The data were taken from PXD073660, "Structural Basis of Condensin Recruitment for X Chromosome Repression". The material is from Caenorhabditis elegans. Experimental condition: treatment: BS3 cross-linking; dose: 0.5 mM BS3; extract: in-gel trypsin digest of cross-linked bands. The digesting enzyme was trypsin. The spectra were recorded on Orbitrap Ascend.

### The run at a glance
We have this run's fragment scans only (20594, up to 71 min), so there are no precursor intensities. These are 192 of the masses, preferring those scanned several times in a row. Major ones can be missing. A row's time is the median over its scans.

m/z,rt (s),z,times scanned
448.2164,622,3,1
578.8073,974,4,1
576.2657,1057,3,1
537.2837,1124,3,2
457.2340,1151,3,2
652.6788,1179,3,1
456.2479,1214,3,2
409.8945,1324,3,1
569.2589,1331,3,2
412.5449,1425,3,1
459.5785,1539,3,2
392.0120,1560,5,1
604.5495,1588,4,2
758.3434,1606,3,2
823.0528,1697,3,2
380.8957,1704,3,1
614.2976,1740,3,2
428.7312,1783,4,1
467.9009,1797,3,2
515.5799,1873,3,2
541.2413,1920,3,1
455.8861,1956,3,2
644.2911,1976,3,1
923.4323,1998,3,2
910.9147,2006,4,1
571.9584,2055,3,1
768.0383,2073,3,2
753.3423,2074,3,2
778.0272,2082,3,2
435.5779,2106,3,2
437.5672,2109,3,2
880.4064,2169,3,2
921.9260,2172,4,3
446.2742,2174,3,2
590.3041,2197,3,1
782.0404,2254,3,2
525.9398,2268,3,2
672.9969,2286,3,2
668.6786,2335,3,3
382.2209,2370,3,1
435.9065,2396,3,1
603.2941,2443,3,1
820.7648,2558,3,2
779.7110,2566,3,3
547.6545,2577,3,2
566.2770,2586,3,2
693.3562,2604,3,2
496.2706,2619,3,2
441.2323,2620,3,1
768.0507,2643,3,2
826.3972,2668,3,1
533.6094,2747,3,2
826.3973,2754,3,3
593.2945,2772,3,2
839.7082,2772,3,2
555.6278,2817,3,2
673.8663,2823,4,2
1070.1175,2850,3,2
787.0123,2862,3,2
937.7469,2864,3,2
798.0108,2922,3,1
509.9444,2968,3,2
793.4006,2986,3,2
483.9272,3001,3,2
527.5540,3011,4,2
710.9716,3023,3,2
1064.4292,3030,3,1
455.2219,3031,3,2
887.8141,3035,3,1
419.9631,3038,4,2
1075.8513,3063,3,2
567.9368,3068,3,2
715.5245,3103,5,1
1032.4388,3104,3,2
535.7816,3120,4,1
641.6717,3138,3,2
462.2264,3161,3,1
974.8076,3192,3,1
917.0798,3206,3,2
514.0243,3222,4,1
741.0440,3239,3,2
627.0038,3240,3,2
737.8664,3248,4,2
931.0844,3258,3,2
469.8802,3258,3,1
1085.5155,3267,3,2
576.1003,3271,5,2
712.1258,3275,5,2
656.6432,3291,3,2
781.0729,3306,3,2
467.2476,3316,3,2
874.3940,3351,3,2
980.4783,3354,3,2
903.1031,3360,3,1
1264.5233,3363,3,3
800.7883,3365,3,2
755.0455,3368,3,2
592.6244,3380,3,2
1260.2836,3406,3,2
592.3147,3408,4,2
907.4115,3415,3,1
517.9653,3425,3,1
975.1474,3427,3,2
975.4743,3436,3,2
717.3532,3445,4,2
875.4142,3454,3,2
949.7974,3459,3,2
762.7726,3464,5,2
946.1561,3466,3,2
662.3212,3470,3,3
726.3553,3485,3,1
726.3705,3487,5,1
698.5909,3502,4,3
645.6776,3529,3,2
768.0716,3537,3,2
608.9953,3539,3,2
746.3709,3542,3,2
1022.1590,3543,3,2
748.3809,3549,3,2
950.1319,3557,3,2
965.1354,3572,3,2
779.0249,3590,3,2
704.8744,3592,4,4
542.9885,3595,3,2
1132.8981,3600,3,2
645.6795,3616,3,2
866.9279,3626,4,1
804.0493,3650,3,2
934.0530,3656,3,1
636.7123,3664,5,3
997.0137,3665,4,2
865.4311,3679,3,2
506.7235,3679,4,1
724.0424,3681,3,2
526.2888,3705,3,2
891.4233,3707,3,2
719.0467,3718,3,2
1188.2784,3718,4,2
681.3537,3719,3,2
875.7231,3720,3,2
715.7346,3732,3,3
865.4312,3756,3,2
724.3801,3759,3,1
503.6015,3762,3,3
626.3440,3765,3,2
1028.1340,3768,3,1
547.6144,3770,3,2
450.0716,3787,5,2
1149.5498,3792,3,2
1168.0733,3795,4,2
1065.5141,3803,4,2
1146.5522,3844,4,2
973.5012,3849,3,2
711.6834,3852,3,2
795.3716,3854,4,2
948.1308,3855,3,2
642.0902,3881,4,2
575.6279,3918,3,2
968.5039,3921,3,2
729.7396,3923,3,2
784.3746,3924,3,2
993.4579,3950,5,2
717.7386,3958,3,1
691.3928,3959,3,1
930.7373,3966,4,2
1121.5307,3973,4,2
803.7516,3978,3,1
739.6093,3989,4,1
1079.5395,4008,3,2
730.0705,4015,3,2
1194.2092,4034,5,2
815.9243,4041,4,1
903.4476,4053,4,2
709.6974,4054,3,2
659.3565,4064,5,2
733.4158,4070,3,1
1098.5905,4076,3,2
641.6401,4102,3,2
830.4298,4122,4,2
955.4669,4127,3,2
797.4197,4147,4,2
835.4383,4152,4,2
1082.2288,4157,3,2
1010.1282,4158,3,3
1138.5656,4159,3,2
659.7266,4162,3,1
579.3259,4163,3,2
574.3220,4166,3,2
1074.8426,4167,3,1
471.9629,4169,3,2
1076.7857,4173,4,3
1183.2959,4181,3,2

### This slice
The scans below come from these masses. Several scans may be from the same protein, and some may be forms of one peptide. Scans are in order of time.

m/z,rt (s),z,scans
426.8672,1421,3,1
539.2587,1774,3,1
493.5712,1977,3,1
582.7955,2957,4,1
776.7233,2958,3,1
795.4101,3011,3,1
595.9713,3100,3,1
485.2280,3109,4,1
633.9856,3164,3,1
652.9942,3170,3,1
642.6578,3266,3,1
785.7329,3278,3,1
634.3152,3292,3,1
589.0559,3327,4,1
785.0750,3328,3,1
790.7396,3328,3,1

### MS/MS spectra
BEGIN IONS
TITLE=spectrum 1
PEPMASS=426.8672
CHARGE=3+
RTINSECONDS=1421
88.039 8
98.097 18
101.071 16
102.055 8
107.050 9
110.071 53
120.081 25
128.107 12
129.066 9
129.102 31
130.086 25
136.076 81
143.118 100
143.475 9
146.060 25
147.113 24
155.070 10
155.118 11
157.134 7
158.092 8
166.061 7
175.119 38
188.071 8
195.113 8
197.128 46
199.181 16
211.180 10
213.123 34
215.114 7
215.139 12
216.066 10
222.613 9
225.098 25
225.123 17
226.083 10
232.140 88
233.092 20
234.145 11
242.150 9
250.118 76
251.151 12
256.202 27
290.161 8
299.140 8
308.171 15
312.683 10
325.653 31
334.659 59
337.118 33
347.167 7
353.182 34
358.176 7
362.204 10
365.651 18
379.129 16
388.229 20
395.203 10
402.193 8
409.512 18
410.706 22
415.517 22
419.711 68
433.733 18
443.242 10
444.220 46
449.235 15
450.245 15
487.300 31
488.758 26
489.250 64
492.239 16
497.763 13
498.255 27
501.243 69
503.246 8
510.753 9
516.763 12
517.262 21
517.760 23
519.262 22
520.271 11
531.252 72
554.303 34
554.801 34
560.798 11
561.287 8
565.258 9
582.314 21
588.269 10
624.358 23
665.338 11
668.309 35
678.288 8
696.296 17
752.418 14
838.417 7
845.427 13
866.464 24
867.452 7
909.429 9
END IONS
Peaks accounted for:
88.039 immonium D
110.071 immonium H
136.076 immonium Y
158.092 y1-NH3+
175.119 y1+
215.114 y2-NH3+
222.613 y4++
232.140 y2+
250.118 a2+
308.171 int(GIH)
325.653 y6-H2O++
334.659 y6++
347.167 y3+
395.203 int(GIHS)
410.706 y8-H2O++
419.711 y8++
444.220 y4+
492.239 y9-H2O++
501.243 y9++
531.252 y5+
668.309 y6+
838.417 y8+
Sequences that fit:
1. NYYGIHSPDGR, 0.99

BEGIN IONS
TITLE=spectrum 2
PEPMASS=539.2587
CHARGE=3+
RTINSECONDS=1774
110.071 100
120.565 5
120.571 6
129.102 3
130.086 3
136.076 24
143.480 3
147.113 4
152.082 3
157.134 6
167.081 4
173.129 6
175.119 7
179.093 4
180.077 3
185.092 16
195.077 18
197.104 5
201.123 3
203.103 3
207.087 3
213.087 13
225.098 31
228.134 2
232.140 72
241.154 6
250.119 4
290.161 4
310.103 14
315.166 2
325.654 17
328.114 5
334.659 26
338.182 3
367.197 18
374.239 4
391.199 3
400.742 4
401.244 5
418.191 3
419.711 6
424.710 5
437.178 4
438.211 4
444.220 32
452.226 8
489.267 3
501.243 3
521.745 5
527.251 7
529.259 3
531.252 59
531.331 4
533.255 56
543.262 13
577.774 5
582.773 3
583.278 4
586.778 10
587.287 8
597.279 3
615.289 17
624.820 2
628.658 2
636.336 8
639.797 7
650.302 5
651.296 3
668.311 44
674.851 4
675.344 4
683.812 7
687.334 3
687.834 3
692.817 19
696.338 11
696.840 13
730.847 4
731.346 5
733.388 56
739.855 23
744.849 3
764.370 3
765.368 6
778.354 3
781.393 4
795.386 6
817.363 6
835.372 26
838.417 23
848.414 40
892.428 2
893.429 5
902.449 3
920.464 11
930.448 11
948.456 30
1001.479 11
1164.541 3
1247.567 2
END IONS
Against scan 1, this peptide measures about 337.17 Da heavier. Recurring here: that scan's y2+, y4+, y5+, y6+, y6++, y8+, y8++ and y9++. Moved by the same mass, divided by the ion's charge: scan 1's y4++ to 391.199 (y7++ here).
Peaks accounted for:
110.071 immonium H
136.076 immonium Y
167.081 int(SP-H2O)
173.129 int(SL-CO)
175.119 y1+
185.092 int(SP)
197.104 a2+
201.123 int(SL)
207.087 b2-H2O+
213.087 int(PD)
225.098 b2+
228.134 int(LN)
232.140 y2+
315.166 int(SLN)
325.654 y6-H2O++
334.659 y6++
338.182 b3+
391.199 y7++
418.191 b7++
419.711 y8++
437.178 int(HSPD)
444.220 y4+
452.226 b4+
501.243 y9++
531.252 y5+
533.255 precursor-H2O+++
543.262 b9++
577.774 b10-H2O++
582.773 y10++
583.278 y10++ iso1
586.778 b10++
597.279 b5-H2O+
615.289 b5+
639.797 y11++
650.302 y6-H2O+
668.311 y6+
683.812 b12-H2O++
687.334 y12-H2O++
687.834 y12-H2O++ iso1
692.817 b12++
696.338 y12++
696.840 y12++ iso1
730.847 y13-H2O++
731.346 y13-NH3++
739.855 y13++
764.370 y7-NH3+
778.354 b6+
781.393 y7+
817.363 b7-H2O+
835.372 b7+
838.417 y8+
920.464 a8+
930.448 b8-H2O+
948.456 b8+
1001.479 y9+
1164.541 y10+
Sequences that fit:
1. HSLNYYGIHSPDGR, 0.99

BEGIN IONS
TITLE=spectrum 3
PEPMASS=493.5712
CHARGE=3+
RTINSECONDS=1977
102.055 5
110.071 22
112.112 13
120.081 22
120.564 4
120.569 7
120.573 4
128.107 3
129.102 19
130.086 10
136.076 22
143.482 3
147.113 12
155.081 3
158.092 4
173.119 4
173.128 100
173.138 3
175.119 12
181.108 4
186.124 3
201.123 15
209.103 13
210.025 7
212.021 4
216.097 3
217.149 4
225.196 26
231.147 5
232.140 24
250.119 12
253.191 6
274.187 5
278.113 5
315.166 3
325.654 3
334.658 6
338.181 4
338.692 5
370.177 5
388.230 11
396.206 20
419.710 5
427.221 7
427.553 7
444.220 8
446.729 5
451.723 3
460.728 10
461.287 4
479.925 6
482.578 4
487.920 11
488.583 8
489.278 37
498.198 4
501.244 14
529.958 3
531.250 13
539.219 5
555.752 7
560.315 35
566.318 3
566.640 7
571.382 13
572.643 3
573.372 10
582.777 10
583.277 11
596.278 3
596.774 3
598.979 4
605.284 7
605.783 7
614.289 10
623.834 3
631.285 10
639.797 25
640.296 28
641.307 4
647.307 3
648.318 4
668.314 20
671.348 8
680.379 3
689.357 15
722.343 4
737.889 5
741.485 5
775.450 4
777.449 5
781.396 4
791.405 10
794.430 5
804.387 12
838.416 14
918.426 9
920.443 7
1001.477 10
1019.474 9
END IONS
Compared with scan 2, this peptide measures about 137.06 Da lighter. Shared peaks include that scan's y6++, y7+, y8+, y8++, y9+, y9++, y10++ and y11++. Shifted by that mass: that scan's b3+ to 201.123 (b2+ here), b4+ to 315.166 (b3+ here).
Peaks accounted for:
110.071 immonium H
136.076 immonium Y
158.092 y1-NH3+
173.128 a2+
175.119 y1+
201.123 b2+
232.140 y2+
315.166 b3+
325.654 y6-H2O++
334.658 y6++
338.181 int(IHS)
419.710 y8++
444.220 y4+
498.198 int(NYYG)
501.244 y9++
531.250 y5+
582.777 y10++
583.277 y10++ iso1
631.285 y11-NH3++
639.797 y11++
640.296 y11++ iso1
668.314 y6+
781.396 y7+
838.416 y8+
1001.477 y9+
Sequences that fit:
1. SLNYYGIHSPDGR, 0.99

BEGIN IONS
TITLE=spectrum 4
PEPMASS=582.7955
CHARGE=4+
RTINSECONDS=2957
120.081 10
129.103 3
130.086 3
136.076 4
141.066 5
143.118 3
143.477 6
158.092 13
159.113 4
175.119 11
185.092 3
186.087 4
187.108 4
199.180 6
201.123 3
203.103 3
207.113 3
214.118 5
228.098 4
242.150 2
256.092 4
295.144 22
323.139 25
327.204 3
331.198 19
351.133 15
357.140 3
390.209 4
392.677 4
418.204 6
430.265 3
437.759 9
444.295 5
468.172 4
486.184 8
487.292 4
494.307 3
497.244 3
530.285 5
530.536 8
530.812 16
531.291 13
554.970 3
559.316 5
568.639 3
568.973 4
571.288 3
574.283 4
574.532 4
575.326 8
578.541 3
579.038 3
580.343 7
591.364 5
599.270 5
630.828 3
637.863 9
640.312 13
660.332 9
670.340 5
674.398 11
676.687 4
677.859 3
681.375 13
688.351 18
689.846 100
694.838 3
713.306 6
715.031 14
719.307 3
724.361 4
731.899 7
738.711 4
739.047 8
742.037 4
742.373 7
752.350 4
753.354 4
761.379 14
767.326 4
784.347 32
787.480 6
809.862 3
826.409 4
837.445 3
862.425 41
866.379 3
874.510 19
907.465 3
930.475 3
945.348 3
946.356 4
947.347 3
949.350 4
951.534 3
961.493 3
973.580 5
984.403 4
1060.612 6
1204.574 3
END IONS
Peaks accounted for:
120.081 immonium F
158.092 a2+
175.119 y1+
186.087 b2+
390.209 y3+
437.759 y7++
487.292 y8++
530.812 y9++
575.326 y4+
578.541 precursor-NH3++++
580.343 y10++
637.863 y11++
674.398 y5+
676.687 y17+++
681.375 y12++
715.031 y18+++
719.307 b6+
731.899 y13++
738.711 y19+++
739.047 y19+++ iso1
787.480 y6+
866.379 b7+
874.510 y7+
973.580 y8+
1060.612 y9+
Sequences that fit:
1. NADDRFFTSDVSVSLVK(cam)NTR, 0.90

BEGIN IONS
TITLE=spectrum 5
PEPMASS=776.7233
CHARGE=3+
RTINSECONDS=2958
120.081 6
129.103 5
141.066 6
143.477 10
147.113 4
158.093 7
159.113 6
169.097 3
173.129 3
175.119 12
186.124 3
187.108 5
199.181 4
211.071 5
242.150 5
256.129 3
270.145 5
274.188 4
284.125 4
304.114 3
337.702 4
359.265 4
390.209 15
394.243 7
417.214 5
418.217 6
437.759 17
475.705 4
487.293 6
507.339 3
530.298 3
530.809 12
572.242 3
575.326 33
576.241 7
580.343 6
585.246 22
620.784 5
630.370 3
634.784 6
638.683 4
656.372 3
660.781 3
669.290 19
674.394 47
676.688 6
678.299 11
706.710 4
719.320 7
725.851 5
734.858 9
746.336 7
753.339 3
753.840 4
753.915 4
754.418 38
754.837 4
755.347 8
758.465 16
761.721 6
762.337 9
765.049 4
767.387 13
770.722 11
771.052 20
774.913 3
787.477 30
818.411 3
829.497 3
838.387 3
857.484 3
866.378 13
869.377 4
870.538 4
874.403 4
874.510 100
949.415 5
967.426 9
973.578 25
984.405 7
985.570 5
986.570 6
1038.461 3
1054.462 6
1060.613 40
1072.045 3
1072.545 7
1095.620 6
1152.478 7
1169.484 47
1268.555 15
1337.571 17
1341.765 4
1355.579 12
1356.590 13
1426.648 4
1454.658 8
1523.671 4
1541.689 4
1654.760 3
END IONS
Same neutral mass as scan 4, at another charge and at about the same time. Shared peaks include scan 4's y7+, y7++, y8+, y8++, y9+, y9++, y10++ and y17+++.
Peaks accounted for:
120.081 immonium F
158.093 a2+
159.113 int(VS-CO)
169.097 int(VS-H2O)
175.119 y1+
187.108 int(VS)
304.114 int(TSD)
337.702 y5++
390.209 y3+
394.243 y6++
437.759 y7++
475.705 b8-NH3++
487.293 y8++
530.809 y9++
572.242 b5+
575.326 y4+
576.241 b10-H2O++
580.343 y10++
585.246 b10++
634.784 b11++
669.290 b12-H2O++
674.394 y5+
676.688 y17+++
678.299 b12++
762.337 b14-H2O++
770.722 precursor-H2O+++
771.052 precursor-NH3+++
787.477 y6+
838.387 a7+
857.484 y7-NH3+
866.378 b7+
874.510 y7+
949.415 b8-H2O+
967.426 b8+
973.578 y8+
1054.462 b9+
1060.613 y9+
1072.045 y18++
1072.545 y18++ iso1
1169.484 b10+
1268.555 b11+
1337.571 b12-H2O+
1355.579 b12+
1356.590 b12+ iso1
1454.658 b13+
1523.671 b14-H2O+
1541.689 b14+
1654.760 b15+
Sequences that fit:
1. NADDRFFTSDVSVSLVK(cam)NTR, 0.90

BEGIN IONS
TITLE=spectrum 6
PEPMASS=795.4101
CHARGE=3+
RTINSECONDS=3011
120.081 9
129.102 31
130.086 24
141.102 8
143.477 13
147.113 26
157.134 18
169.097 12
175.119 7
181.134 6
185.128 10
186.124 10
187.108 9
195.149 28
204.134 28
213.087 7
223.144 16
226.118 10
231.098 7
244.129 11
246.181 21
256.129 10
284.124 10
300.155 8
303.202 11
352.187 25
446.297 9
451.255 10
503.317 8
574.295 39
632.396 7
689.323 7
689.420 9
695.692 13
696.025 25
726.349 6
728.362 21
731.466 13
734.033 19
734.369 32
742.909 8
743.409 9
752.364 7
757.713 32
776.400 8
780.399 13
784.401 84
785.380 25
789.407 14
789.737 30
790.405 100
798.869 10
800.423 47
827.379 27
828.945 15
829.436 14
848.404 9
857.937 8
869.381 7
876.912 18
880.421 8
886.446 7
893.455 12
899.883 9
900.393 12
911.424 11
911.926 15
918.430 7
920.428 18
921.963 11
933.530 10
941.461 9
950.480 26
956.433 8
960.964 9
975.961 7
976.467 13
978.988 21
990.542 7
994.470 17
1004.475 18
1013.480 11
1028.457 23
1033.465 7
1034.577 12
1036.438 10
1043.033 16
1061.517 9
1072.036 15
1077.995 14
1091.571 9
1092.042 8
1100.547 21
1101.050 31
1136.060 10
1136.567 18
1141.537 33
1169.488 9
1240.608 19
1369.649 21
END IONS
Peaks accounted for:
120.081 immonium F
129.102 y1-H2O+
130.086 y1-NH3+
147.113 y1+
157.134 a2+
185.128 b2+
246.181 y2+
300.155 b3+
446.297 y4+
632.396 y6+
695.692 y18+++
696.025 y18+++ iso1
726.349 b12++
731.466 y7+
734.033 y19+++
734.369 y19+++ iso1
742.909 y13++
743.409 y13++ iso1
757.713 y20+++
785.380 b7+
789.407 precursor-H2O+++
789.737 precursor-NH3+++
800.423 y14++
827.379 b14++
857.937 y15++
876.912 b15++
893.455 y16++
911.424 b16-H2O++
911.926 b16-H2O++ iso1
920.428 b16++
933.530 y9+
950.480 y17++
960.964 b17-H2O++
1004.475 b18-H2O++
1013.480 b18++
1034.577 y10+
1043.033 y18++
1061.517 b19-NH3++
1092.042 y19-NH3++
1100.547 y19++
1101.050 y19++ iso1
1136.060 y20++
1136.567 y20++ iso1
Sequences that fit:
1. IADK(cam)NADDRFFTSDVSVSLVK, 0.45
2. IADKNAD(cam)DRFFTSDVSVSLVK, 0.25
3. none of these, 0.30
Localization is not certain.

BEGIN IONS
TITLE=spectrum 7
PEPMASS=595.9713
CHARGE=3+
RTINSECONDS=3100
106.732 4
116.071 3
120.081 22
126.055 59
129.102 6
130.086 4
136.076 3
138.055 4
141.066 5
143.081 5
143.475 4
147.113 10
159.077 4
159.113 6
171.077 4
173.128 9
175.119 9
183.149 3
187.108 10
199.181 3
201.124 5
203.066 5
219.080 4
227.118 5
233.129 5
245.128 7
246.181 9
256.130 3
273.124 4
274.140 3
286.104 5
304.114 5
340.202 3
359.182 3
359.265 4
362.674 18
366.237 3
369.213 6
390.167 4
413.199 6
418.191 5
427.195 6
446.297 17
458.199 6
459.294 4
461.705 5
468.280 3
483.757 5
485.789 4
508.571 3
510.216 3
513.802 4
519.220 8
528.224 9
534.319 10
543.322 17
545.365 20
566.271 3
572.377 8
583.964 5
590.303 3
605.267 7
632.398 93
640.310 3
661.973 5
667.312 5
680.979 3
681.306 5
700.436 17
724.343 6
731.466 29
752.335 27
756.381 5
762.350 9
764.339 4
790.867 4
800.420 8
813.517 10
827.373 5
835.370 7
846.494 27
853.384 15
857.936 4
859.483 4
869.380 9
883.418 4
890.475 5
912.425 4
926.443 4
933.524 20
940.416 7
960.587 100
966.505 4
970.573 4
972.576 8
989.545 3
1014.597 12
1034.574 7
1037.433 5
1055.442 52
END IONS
Peaks accounted for:
120.081 immonium F
129.102 y1-H2O+
130.086 y1-NH3+
147.113 y1+
159.077 a2+
159.113 int(VS-CO)
173.128 int(SL-CO)
187.108 int(VS)
201.124 int(SL)
203.066 int(SD)
246.181 y2+
256.130 int(SVS-H2O)
274.140 int(SVS)
286.104 int(TSD-H2O)
304.114 int(TSD)
359.265 y3+
366.237 y7++
418.191 b7-H2O++
427.195 b7++
446.297 y4+
458.199 b4+
461.705 b8-H2O++
519.220 b9-H2O++
528.224 b9++
545.365 y5+
566.271 int(DRFF)
605.267 b5+
632.398 y6+
724.343 a6+
731.466 y7+
752.335 b6+
762.350 b14-NH3++
800.420 y14++
835.370 b7-H2O+
846.494 y8+
853.384 b7+
857.936 y15++
912.425 a8+
933.524 y9+
940.416 b8+
1034.574 y10+
1037.433 b9-H2O+
1055.442 b9+
Sequences that fit:
1. ADDRFFTSDVSVSLVK, 0.99

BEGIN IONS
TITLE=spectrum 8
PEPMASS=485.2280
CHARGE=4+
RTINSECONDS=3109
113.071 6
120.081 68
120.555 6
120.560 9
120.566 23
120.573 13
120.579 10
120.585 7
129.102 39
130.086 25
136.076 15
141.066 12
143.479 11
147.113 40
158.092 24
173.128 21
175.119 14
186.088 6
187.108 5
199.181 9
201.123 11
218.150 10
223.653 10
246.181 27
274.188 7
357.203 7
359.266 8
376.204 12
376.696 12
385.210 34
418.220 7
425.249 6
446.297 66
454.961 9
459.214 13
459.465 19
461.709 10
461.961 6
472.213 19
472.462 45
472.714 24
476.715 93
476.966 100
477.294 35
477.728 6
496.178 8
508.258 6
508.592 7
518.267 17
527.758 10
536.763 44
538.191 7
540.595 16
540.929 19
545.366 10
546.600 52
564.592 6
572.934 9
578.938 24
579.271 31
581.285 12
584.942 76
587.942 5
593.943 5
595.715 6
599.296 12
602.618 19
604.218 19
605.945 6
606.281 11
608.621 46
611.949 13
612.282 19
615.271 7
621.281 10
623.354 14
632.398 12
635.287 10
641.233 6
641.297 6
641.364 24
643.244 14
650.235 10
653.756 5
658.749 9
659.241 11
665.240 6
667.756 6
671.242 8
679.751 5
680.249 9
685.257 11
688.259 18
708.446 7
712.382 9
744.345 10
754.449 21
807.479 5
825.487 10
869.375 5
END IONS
Compared with scan 7, this peptide measures about 151.99 Da heavier. Recurring here: scan 7's y1+, y2+, y3+, y4+, y5+ and y6+. Moved by the same mass, divided by the ion's charge: that scan's b9++ to 604.218 (b10++ here).
Peaks accounted for:
120.081 immonium F
129.102 y1-H2O+
130.086 y1-NH3+
147.113 y1+
158.092 a2+
186.088 b2+
223.653 y4++
246.181 y2+
359.266 y3+
446.297 y4+
477.728 y9-NH3++
508.258 y13+++
508.592 y13+++ iso1
527.758 y10-H2O++
536.763 y10++
545.366 y5+
546.600 y14+++
584.942 y15+++
604.218 b10++
608.621 y16+++
632.398 y6+
653.756 b11++
688.259 b12-H2O++
Sequences that fit:
1. NADDRFFTSDVSVSLVK and a calcium ion in place of two protons (+37.947 Da), position not fixed by the fragments, 0.90

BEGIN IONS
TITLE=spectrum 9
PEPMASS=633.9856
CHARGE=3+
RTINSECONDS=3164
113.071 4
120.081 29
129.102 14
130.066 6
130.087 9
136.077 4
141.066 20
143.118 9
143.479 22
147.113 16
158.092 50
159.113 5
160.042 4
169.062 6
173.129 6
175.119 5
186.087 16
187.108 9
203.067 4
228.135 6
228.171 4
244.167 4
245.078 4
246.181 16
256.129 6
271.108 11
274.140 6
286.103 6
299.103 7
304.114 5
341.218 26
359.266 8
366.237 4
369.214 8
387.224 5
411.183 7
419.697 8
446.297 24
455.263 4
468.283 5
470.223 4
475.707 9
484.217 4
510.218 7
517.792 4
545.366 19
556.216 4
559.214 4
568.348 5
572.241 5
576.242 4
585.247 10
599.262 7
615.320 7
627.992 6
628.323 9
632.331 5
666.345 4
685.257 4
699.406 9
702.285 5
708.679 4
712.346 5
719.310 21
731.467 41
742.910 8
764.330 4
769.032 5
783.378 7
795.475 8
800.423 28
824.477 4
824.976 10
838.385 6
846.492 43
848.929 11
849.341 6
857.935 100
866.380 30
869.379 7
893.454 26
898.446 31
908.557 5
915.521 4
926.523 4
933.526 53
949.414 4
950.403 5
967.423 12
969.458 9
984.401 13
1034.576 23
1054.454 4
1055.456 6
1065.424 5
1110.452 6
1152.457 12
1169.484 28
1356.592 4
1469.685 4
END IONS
Compared with scan 8, the neutral mass is about 37.95 Da lighter. The peaks in common include scan 8's b2+, y1+, y2+, y3+, y4+ and y5+. Shifted by that mass, divided by the ion's charge: scan 8's b10++ to 585.247, y10++ to 517.792.
Peaks accounted for:
120.081 immonium F
129.102 y1-H2O+
130.087 y1-NH3+
147.113 y1+
158.092 a2+
159.113 int(VS-CO)
169.062 b2-NH3+
186.087 b2+
187.108 int(VS)
203.067 int(SD)
228.171 y2-H2O+
246.181 y2+
256.129 int(SVS-H2O)
274.140 int(SVS)
286.103 int(TSD-H2O)
304.114 int(TSD)
359.266 y3+
366.237 y7++
387.224 int(SVSL)
446.297 y4+
475.707 b8-NH3++
484.217 b8++
517.792 y10++
545.366 y5+
572.241 b5+
576.242 b10-H2O++
585.247 b10++
702.285 b6-NH3+
719.310 b6+
731.467 y7+
742.910 y13++
800.423 y14++
838.385 a7+
846.492 y8+
848.929 y15-H2O++
857.935 y15++
866.380 b7+
893.454 y16++
915.521 y9-H2O+
933.526 y9+
949.414 b8-H2O+
950.403 b8-NH3+
967.423 b8+
1034.576 y10+
1054.454 b9+
1055.456 b9+ iso1
1152.457 b10-NH3+
1169.484 b10+
Sequences that fit:
1. NADDRFFTSDVSVSLVK, 0.99

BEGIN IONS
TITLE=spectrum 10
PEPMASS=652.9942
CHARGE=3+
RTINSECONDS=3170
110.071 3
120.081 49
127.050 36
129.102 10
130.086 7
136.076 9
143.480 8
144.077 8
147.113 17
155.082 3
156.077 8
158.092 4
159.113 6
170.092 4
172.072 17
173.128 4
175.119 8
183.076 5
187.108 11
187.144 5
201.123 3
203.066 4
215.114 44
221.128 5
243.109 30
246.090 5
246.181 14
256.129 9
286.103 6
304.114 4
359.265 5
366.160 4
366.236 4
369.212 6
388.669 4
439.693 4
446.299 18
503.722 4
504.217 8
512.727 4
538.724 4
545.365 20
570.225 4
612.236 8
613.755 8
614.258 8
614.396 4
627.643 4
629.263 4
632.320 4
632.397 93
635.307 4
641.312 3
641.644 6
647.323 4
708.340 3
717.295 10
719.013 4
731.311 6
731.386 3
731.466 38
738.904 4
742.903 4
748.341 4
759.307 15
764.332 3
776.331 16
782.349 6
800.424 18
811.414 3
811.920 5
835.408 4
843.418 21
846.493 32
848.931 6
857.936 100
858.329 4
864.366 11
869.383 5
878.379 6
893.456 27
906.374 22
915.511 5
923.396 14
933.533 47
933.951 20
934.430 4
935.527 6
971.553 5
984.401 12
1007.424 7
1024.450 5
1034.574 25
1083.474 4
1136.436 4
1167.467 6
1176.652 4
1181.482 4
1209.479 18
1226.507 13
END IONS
Compared with scan 9, the neutral mass is about 57.03 Da heavier. Shared peaks include that scan's y7++, y8+, y9+, y10+, y13++, y14++, y15++ and y16++. Shifted by that mass: that scan's b2+ to 243.109, b5+ to 629.263, b6+ to 776.331, b7+ to 923.396, b8+ to 1024.450.
Peaks accounted for:
120.081 immonium F
129.102 y1-H2O+
130.086 y1-NH3+
144.077 a1+
147.113 y1+
159.113 int(VS-CO)
172.072 b1+
173.128 int(SL-CO)
187.108 int(VS)
201.123 int(SL)
203.066 int(SD)
215.114 a2+
243.109 b2+
246.181 y2+
286.103 int(TSD-H2O)
304.114 int(TSD)
359.265 y3+
366.236 y7++
388.669 b6++
446.299 y4+
503.722 b8-H2O++
504.217 b8-NH3++
512.727 b8++
545.365 y5+
612.236 b5-NH3+
613.755 b10++
614.258 b10++ iso1
629.263 b5+
632.397 y6+
647.323 precursor-NH3+++
731.466 y7+
742.903 y13++
748.341 a6+
759.307 b6-NH3+
776.331 b6+
800.424 y14++
846.493 y8+
848.931 y15-H2O++
857.936 y15++
893.456 y16++
906.374 b7-NH3+
915.511 y9-H2O+
923.396 b7+
933.533 y9+
1007.424 b8-NH3+
1024.450 b8+
1034.574 y10+
1209.479 b10-NH3+
1226.507 b10+
Sequences that fit:
1. (cam)-NADDRFFTSDVSVSLVK, 0.85
2. none of these, 0.15

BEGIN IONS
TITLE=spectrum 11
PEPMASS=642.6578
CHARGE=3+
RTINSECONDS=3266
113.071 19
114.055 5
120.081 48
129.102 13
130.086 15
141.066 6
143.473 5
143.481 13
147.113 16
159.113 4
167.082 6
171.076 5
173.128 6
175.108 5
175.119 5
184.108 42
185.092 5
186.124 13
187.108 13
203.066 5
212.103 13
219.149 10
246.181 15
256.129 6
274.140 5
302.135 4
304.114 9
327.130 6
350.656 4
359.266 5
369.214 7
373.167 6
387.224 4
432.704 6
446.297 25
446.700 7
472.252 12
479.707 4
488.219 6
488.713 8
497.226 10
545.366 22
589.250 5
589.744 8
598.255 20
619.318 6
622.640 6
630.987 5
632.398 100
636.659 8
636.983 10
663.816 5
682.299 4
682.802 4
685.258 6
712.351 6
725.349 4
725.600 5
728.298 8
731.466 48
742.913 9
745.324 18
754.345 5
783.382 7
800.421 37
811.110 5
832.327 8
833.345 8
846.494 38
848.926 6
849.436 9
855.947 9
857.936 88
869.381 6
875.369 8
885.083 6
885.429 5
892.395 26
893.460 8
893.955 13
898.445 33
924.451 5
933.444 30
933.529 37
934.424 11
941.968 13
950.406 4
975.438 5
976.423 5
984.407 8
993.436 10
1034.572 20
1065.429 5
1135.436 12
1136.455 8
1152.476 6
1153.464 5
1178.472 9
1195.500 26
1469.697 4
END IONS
Against scan 9, this peptide measures about 26.02 Da heavier. Shared peaks include scan 9's y7+, y8+, y9+, y10+, y13++, y14++, y15++ and y16++. Moved by the same mass: that scan's b2+ to 212.103, b5+ to 598.255, b6+ to 745.324, b7+ to 892.395, b8+ to 993.436.
Peaks accounted for:
113.071 a1+
120.081 immonium F
129.102 y1-H2O+
130.086 y1-NH3+
141.066 b1+
147.113 y1+
159.113 int(VS-CO)
184.108 a2+
187.108 int(VS)
203.066 int(SD)
212.103 b2+
246.181 y2+
256.129 int(SVS-H2O)
274.140 int(SVS)
302.135 int(SDV)
304.114 int(TSD)
327.130 b3+
359.266 y3+
373.167 b6++
387.224 int(SVSL)
446.297 y4+
446.700 b7++
488.219 b8-H2O++
488.713 b8-NH3++
497.226 b8++
545.366 y5+
589.250 b10-H2O++
589.744 b10-NH3++
598.255 b5+
632.398 y6+
636.659 precursor-H2O+++
636.983 precursor-NH3+++
682.299 b12-H2O++
682.802 b12-H2O++ iso1
728.298 b6-NH3+
731.466 y7+
742.913 y13++
745.324 b6+
800.421 y14++
846.494 y8+
848.926 y15-H2O++
849.436 y15-H2O++ iso1
857.936 y15++
875.369 b7-NH3+
892.395 b7+
893.460 y16++
893.955 y16++ iso1
933.529 y9+
975.438 b8-H2O+
976.423 b8-NH3+
993.436 b8+
1034.572 y10+
1178.472 b10-NH3+
1195.500 b10+
Sequences that fit:
1. (+26)-NADDRFFTSDVSVSLVK, 0.65
2. none of these, 0.35

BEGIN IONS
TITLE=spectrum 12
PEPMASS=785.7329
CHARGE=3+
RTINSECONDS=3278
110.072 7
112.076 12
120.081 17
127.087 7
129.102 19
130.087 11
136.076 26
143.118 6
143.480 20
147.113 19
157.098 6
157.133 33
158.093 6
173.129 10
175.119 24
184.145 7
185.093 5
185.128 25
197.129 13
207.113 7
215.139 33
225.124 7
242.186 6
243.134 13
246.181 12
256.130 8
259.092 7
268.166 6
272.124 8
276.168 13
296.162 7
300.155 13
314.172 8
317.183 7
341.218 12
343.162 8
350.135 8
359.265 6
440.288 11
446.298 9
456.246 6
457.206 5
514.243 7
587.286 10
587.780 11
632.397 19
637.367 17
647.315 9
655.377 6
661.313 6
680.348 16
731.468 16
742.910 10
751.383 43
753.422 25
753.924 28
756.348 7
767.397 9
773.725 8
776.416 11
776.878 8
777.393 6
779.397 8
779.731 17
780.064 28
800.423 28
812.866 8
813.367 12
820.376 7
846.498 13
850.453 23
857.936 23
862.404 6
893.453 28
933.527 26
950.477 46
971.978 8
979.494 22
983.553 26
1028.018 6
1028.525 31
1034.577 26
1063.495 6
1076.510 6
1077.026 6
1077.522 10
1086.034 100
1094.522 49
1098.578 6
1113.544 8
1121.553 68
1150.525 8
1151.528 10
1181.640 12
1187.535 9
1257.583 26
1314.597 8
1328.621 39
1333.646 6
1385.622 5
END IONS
Relative to scan 10, this peptide measures about 398.22 Da heavier. Shared peaks include scan 10's y7+, y8+, y9+, y10+, y13++, y14++, y15++ and y16++. Shifted by that mass, divided by the ion's charge: scan 10's b6++ to 587.780 (b10++ here), b10++ to 812.866 (b14++ here).
Peaks accounted for:
120.081 immonium F
129.102 y1-H2O+
130.087 y1-NH3+
147.113 y1+
157.133 a2+
185.128 b2+
215.139 y4-NH3++
246.181 y2+
272.124 int(DK(fo))
300.155 b3+
343.162 int(ADK(fo))
359.265 y3+
446.298 y4+
456.246 b4+
457.206 int(ADK(fo)N)
514.243 b9++
587.780 b10++
632.397 y6+
661.313 b11++
731.468 y7+
742.910 y13++
756.348 b7+
779.731 precursor-H2O+++
780.064 precursor-NH3+++
800.423 y14++
812.866 b14++
813.367 b14++ iso1
846.498 y8+
857.936 y15++
862.404 b15++
893.453 y16++
933.527 y9+
950.477 y17++
1028.525 y18++
1034.577 y10+
1077.026 y19-H2O++
1077.522 y19-NH3++
1086.034 y19++
1121.553 y20++
1181.640 y11+
Sequences that fit:
1. IADK(fo)NADDRFFTSDVSVSLVK, 0.90

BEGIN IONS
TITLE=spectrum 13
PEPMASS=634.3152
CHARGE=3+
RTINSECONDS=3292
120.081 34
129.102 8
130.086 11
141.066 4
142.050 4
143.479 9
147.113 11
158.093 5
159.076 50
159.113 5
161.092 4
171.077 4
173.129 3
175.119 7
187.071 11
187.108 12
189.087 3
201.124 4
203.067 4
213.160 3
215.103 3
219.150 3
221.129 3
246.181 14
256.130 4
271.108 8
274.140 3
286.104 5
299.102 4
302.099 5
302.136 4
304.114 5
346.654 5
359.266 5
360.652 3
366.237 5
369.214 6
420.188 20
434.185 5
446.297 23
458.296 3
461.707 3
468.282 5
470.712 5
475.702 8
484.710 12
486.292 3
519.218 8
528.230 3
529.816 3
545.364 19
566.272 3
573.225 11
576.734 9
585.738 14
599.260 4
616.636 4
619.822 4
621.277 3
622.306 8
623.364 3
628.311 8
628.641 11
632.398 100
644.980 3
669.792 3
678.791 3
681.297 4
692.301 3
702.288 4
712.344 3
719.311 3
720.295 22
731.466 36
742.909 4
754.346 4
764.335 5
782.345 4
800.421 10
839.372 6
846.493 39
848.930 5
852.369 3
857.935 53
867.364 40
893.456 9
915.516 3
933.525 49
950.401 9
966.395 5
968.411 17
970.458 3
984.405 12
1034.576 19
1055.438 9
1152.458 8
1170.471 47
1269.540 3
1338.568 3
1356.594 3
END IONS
Compared with scan 9, this peptide measures about 0.99 Da heavier. Shared peaks include scan 9's y7++, y8+, y9+, y10+, y13++, y14++, y15++ and y16++. Shifted by that mass: scan 9's b2+ to 187.071, b5+ to 573.225, b6+ to 720.295, b7+ to 867.364, b8+ to 968.411.
Peaks accounted for:
120.081 immonium F
129.102 y1-H2O+
130.086 y1-NH3+
147.113 y1+
159.076 a2+
159.113 int(VS-CO)
161.092 int(TS-CO)
171.077 int(TS-H2O)
173.129 int(SL-CO)
187.071 b2+
187.108 int(VS)
189.087 int(TS)
201.124 int(SL)
203.067 int(SD)
213.160 int(LV)
215.103 int(DV)
246.181 y2+
256.130 int(SVS-H2O)
274.140 int(SVS)
286.104 int(TSD-H2O)
302.099 b3+
302.136 int(SDV)
304.114 int(TSD)
359.266 y3+
360.652 b6++
366.237 y7++
434.185 b7++
446.297 y4+
475.702 b8-H2O++
484.710 b8++
519.218 b9-H2O++
528.230 b9++
545.364 y5+
566.272 int(DRFF)
573.225 b5+
576.734 b10-H2O++
585.738 b10++
628.311 precursor-H2O+++
628.641 precursor-NH3+++
632.398 y6+
678.791 b12++
692.301 a6+
702.288 b6-H2O+
719.311 b13-H2O++
720.295 b6+
731.466 y7+
742.909 y13++
800.421 y14++
839.372 a7+
846.493 y8+
848.930 y15-H2O++
857.935 y15++
867.364 b7+
893.456 y16++
915.516 y9-H2O+
933.525 y9+
950.401 b8-H2O+
968.411 b8+
1034.576 y10+
1055.438 b9+
1152.458 b10-H2O+
1170.471 b10+
1269.540 b11+
1338.568 b12-H2O+
Sequences that fit:
1. N(deam)ADDRFFTSDVSVSLVK, 0.99

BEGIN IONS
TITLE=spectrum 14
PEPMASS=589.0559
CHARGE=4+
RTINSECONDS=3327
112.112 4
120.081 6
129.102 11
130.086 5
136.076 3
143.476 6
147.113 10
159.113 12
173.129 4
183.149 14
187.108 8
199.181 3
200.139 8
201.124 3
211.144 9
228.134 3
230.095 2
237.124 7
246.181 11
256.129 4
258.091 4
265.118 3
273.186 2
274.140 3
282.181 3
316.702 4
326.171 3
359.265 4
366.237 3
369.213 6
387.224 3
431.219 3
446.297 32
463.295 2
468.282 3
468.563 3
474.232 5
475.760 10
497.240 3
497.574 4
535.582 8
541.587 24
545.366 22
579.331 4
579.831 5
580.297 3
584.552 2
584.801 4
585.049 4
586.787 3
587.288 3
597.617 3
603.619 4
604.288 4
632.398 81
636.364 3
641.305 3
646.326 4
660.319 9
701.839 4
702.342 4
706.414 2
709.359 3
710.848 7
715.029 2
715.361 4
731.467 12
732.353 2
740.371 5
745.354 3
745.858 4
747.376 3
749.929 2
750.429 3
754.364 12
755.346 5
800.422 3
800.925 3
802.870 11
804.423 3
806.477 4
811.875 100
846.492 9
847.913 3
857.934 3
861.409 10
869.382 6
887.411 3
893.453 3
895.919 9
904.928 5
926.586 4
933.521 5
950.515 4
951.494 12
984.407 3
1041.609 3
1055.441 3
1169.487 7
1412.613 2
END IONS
Relative to scan 12, the neutral mass is about 1.98 Da lighter. Recurring here: that scan's y4+, y6+, y7+, y8+, y9+, y14++, y15++ and y16++. Shifted by that mass, divided by the ion's charge: that scan's b10++ to 586.787, b11++ to 660.319, b14++ to 811.875, b15++ to 861.409.
Peaks accounted for:
112.112 a1+
120.081 immonium F
129.102 y1-H2O+
130.086 y1-NH3+
147.113 y1+
159.113 int(VS-CO)
173.129 int(SL-CO)
183.149 a2+
187.108 int(VS)
201.124 int(SL)
211.144 b2+
246.181 y2+
256.129 int(SVS-H2O)
273.186 y5++
274.140 int(SVS)
316.702 y6++
326.171 b3+
359.265 y3+
366.237 y7++
387.224 int(SVSL)
446.297 y4+
474.232 b12+++
541.587 b14+++
545.366 y5+
584.552 precursor-H2O++++
584.801 precursor-NH3++++
585.049 precursor-NH3++++ iso1
586.787 b10++
587.288 b10++ iso1
603.619 b16+++
632.398 y6+
660.319 b11++
701.839 b12-H2O++
702.342 b12-H2O++ iso1
710.848 b12++
715.029 y19+++
715.361 y19+++ iso1
731.467 y7+
745.354 b13-H2O++
745.858 b13-H2O++ iso1
800.422 y14++
800.925 y14++ iso1
802.870 b14-H2O++
811.875 b14++
846.492 y8+
857.934 y15++
861.409 b15++
893.453 y16++
895.919 b16-H2O++
904.928 b16++
933.521 y9+
Sequences that fit:
1. (+26)-IADKNADDRFFTSDVSVSLVK, 0.85
2. none of these, 0.15

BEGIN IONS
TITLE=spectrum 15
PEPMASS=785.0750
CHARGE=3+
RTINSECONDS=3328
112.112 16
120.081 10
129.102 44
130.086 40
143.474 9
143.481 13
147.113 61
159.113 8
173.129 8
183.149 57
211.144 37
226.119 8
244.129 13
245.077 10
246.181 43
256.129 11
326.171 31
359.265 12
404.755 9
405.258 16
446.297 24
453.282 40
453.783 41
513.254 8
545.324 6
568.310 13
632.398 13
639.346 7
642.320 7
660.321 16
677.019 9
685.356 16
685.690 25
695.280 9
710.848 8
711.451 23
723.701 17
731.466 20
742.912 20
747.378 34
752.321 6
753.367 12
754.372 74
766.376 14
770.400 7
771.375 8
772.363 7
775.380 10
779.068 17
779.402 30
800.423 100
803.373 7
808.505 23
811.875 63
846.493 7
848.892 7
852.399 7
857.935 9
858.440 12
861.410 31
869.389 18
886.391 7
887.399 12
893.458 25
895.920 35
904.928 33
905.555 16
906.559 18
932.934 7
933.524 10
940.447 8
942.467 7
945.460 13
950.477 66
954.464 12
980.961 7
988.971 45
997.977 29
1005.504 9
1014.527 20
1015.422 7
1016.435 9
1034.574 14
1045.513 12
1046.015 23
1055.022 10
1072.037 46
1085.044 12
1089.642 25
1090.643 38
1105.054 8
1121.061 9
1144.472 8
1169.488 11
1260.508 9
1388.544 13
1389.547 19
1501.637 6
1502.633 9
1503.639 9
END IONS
Same neutral mass as scan 14, at another charge and at about the same time. The peaks in common include that scan's y4+, y6+, y7+, y8+, y9+, y14++, y15++ and y16++.
Peaks accounted for:
112.112 a1+
120.081 immonium F
129.102 y1-H2O+
130.086 y1-NH3+
147.113 y1+
183.149 a2+
211.144 b2+
244.129 int(DK)
246.181 y2+
326.171 b3+
359.265 y3+
446.297 y4+
513.254 b9++
568.310 b5+
632.398 y6+
639.346 b6+
660.321 b11++
710.848 b12++
731.466 y7+
742.912 y13++
754.372 b7+
779.068 precursor-H2O+++
779.402 precursor-NH3+++
800.423 y14++
811.875 b14++
846.493 y8+
852.399 b15-H2O++
857.935 y15++
858.440 y15++ iso1
861.410 b15++
893.458 y16++
895.920 b16-H2O++
904.928 b16++
933.524 y9+
945.460 b17-H2O++
950.477 y17++
954.464 b17++
988.971 b18-H2O++
997.977 b18++
1014.527 y18++
1034.574 y10+
1045.513 b19-H2O++
1046.015 b19-H2O++ iso1
1072.037 y19++
Sequences that fit:
1. (+26)-IADKNADDRFFTSDVSVSLVK, 0.85
2. none of these, 0.15

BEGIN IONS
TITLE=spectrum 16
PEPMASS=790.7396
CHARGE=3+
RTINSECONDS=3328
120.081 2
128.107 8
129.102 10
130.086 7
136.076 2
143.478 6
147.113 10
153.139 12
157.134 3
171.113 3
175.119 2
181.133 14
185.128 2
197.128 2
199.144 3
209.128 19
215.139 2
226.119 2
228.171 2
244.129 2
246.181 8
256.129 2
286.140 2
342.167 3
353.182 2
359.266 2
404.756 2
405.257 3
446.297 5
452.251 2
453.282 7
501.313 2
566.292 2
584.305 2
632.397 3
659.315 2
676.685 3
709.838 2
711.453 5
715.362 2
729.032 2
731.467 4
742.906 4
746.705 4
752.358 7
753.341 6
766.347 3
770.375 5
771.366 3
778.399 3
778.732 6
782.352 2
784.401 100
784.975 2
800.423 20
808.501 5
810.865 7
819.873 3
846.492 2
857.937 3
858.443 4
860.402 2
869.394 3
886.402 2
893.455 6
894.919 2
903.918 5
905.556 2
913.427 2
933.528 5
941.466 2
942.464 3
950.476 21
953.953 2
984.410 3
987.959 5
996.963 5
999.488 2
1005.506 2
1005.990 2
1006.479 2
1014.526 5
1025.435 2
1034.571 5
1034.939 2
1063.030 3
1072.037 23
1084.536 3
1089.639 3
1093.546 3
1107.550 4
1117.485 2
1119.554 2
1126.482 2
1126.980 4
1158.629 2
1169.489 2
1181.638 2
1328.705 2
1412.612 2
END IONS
Against scan 12, this peptide measures about 15.02 Da heavier. The peaks in common include that scan's y9+, y10+, y11+, y13++, y14++, y15++, y16++ and y17++. Moved by the same mass: scan 12's b7+ to 771.366.
Peaks accounted for:
120.081 immonium F
129.102 a1+
130.086 y1-NH3+
147.113 y1+
215.139 y4-NH3++
228.171 y2-H2O+
246.181 y2+
359.266 y3+
446.297 y4+
632.397 y6+
676.685 y18+++
731.467 y7+
742.906 y13++
771.366 b7+
800.423 y14++
846.492 y8+
857.937 y15++
858.443 y15++ iso1
886.402 b8+
893.455 y16++
913.427 b16++
933.528 y9+
941.466 y17-H2O++
950.476 y17++
953.953 b17-H2O++
1005.506 y18-H2O++
1006.479 b18++
1014.526 y18++
1034.571 y10+
1072.037 y19++
1107.550 y20++
1181.638 y11+
1328.705 y12+
Sequences that fit:
1. (carb)-IADKNADDRFFTSDVSVSLVK, 0.80
2. none of these, 0.20

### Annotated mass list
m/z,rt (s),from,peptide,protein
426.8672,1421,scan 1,NYYGIHSPDGR,dpy-26
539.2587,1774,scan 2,HSLNYYGIHSPDGR,dpy-26
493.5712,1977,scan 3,SLNYYGIHSPDGR,dpy-26
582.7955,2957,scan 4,NADDRFFTSDVSVSLVK(cam)NTR,dpy-26
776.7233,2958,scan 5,NADDRFFTSDVSVSLVK(cam)NTR,dpy-26
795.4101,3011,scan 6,IADK(cam)NADDRFFTSDVSVSLVK (only a guess),"dpy-26, if the peptide is right"
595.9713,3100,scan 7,ADDRFFTSDVSVSLVK,dpy-26
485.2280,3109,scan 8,"NADDRFFTSDVSVSLVK and a calcium ion in place of two protons (+37.947 Da), position not fixed by the fragments",dpy-26
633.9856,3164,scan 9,NADDRFFTSDVSVSLVK,dpy-26
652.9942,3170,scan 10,(cam)-NADDRFFTSDVSVSLVK,dpy-26
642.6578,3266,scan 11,(+26)-NADDRFFTSDVSVSLVK (uncertain),"dpy-26, if the peptide is right"
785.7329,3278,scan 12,IADK(fo)NADDRFFTSDVSVSLVK,dpy-26
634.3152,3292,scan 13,N(deam)ADDRFFTSDVSVSLVK,dpy-26
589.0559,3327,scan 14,(+26)-IADKNADDRFFTSDVSVSLVK,dpy-26
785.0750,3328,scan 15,(+26)-IADKNADDRFFTSDVSVSLVK,dpy-26
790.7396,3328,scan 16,(carb)-IADKNADDRFFTSDVSVSLVK (uncertain),"dpy-26, if the peptide is right"

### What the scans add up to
- Scans 1, 2, 3, 4, 5, 7, 8, 9, 10, 12, 13, 14 and 15: 7 peptides of Condensin complex subunit dpy-26 (dpy-26, G5EGE9). These scans cover residues 284-297 and 305-328 of its 1263 residues. Scans 6, 11 and 16 may belong here too.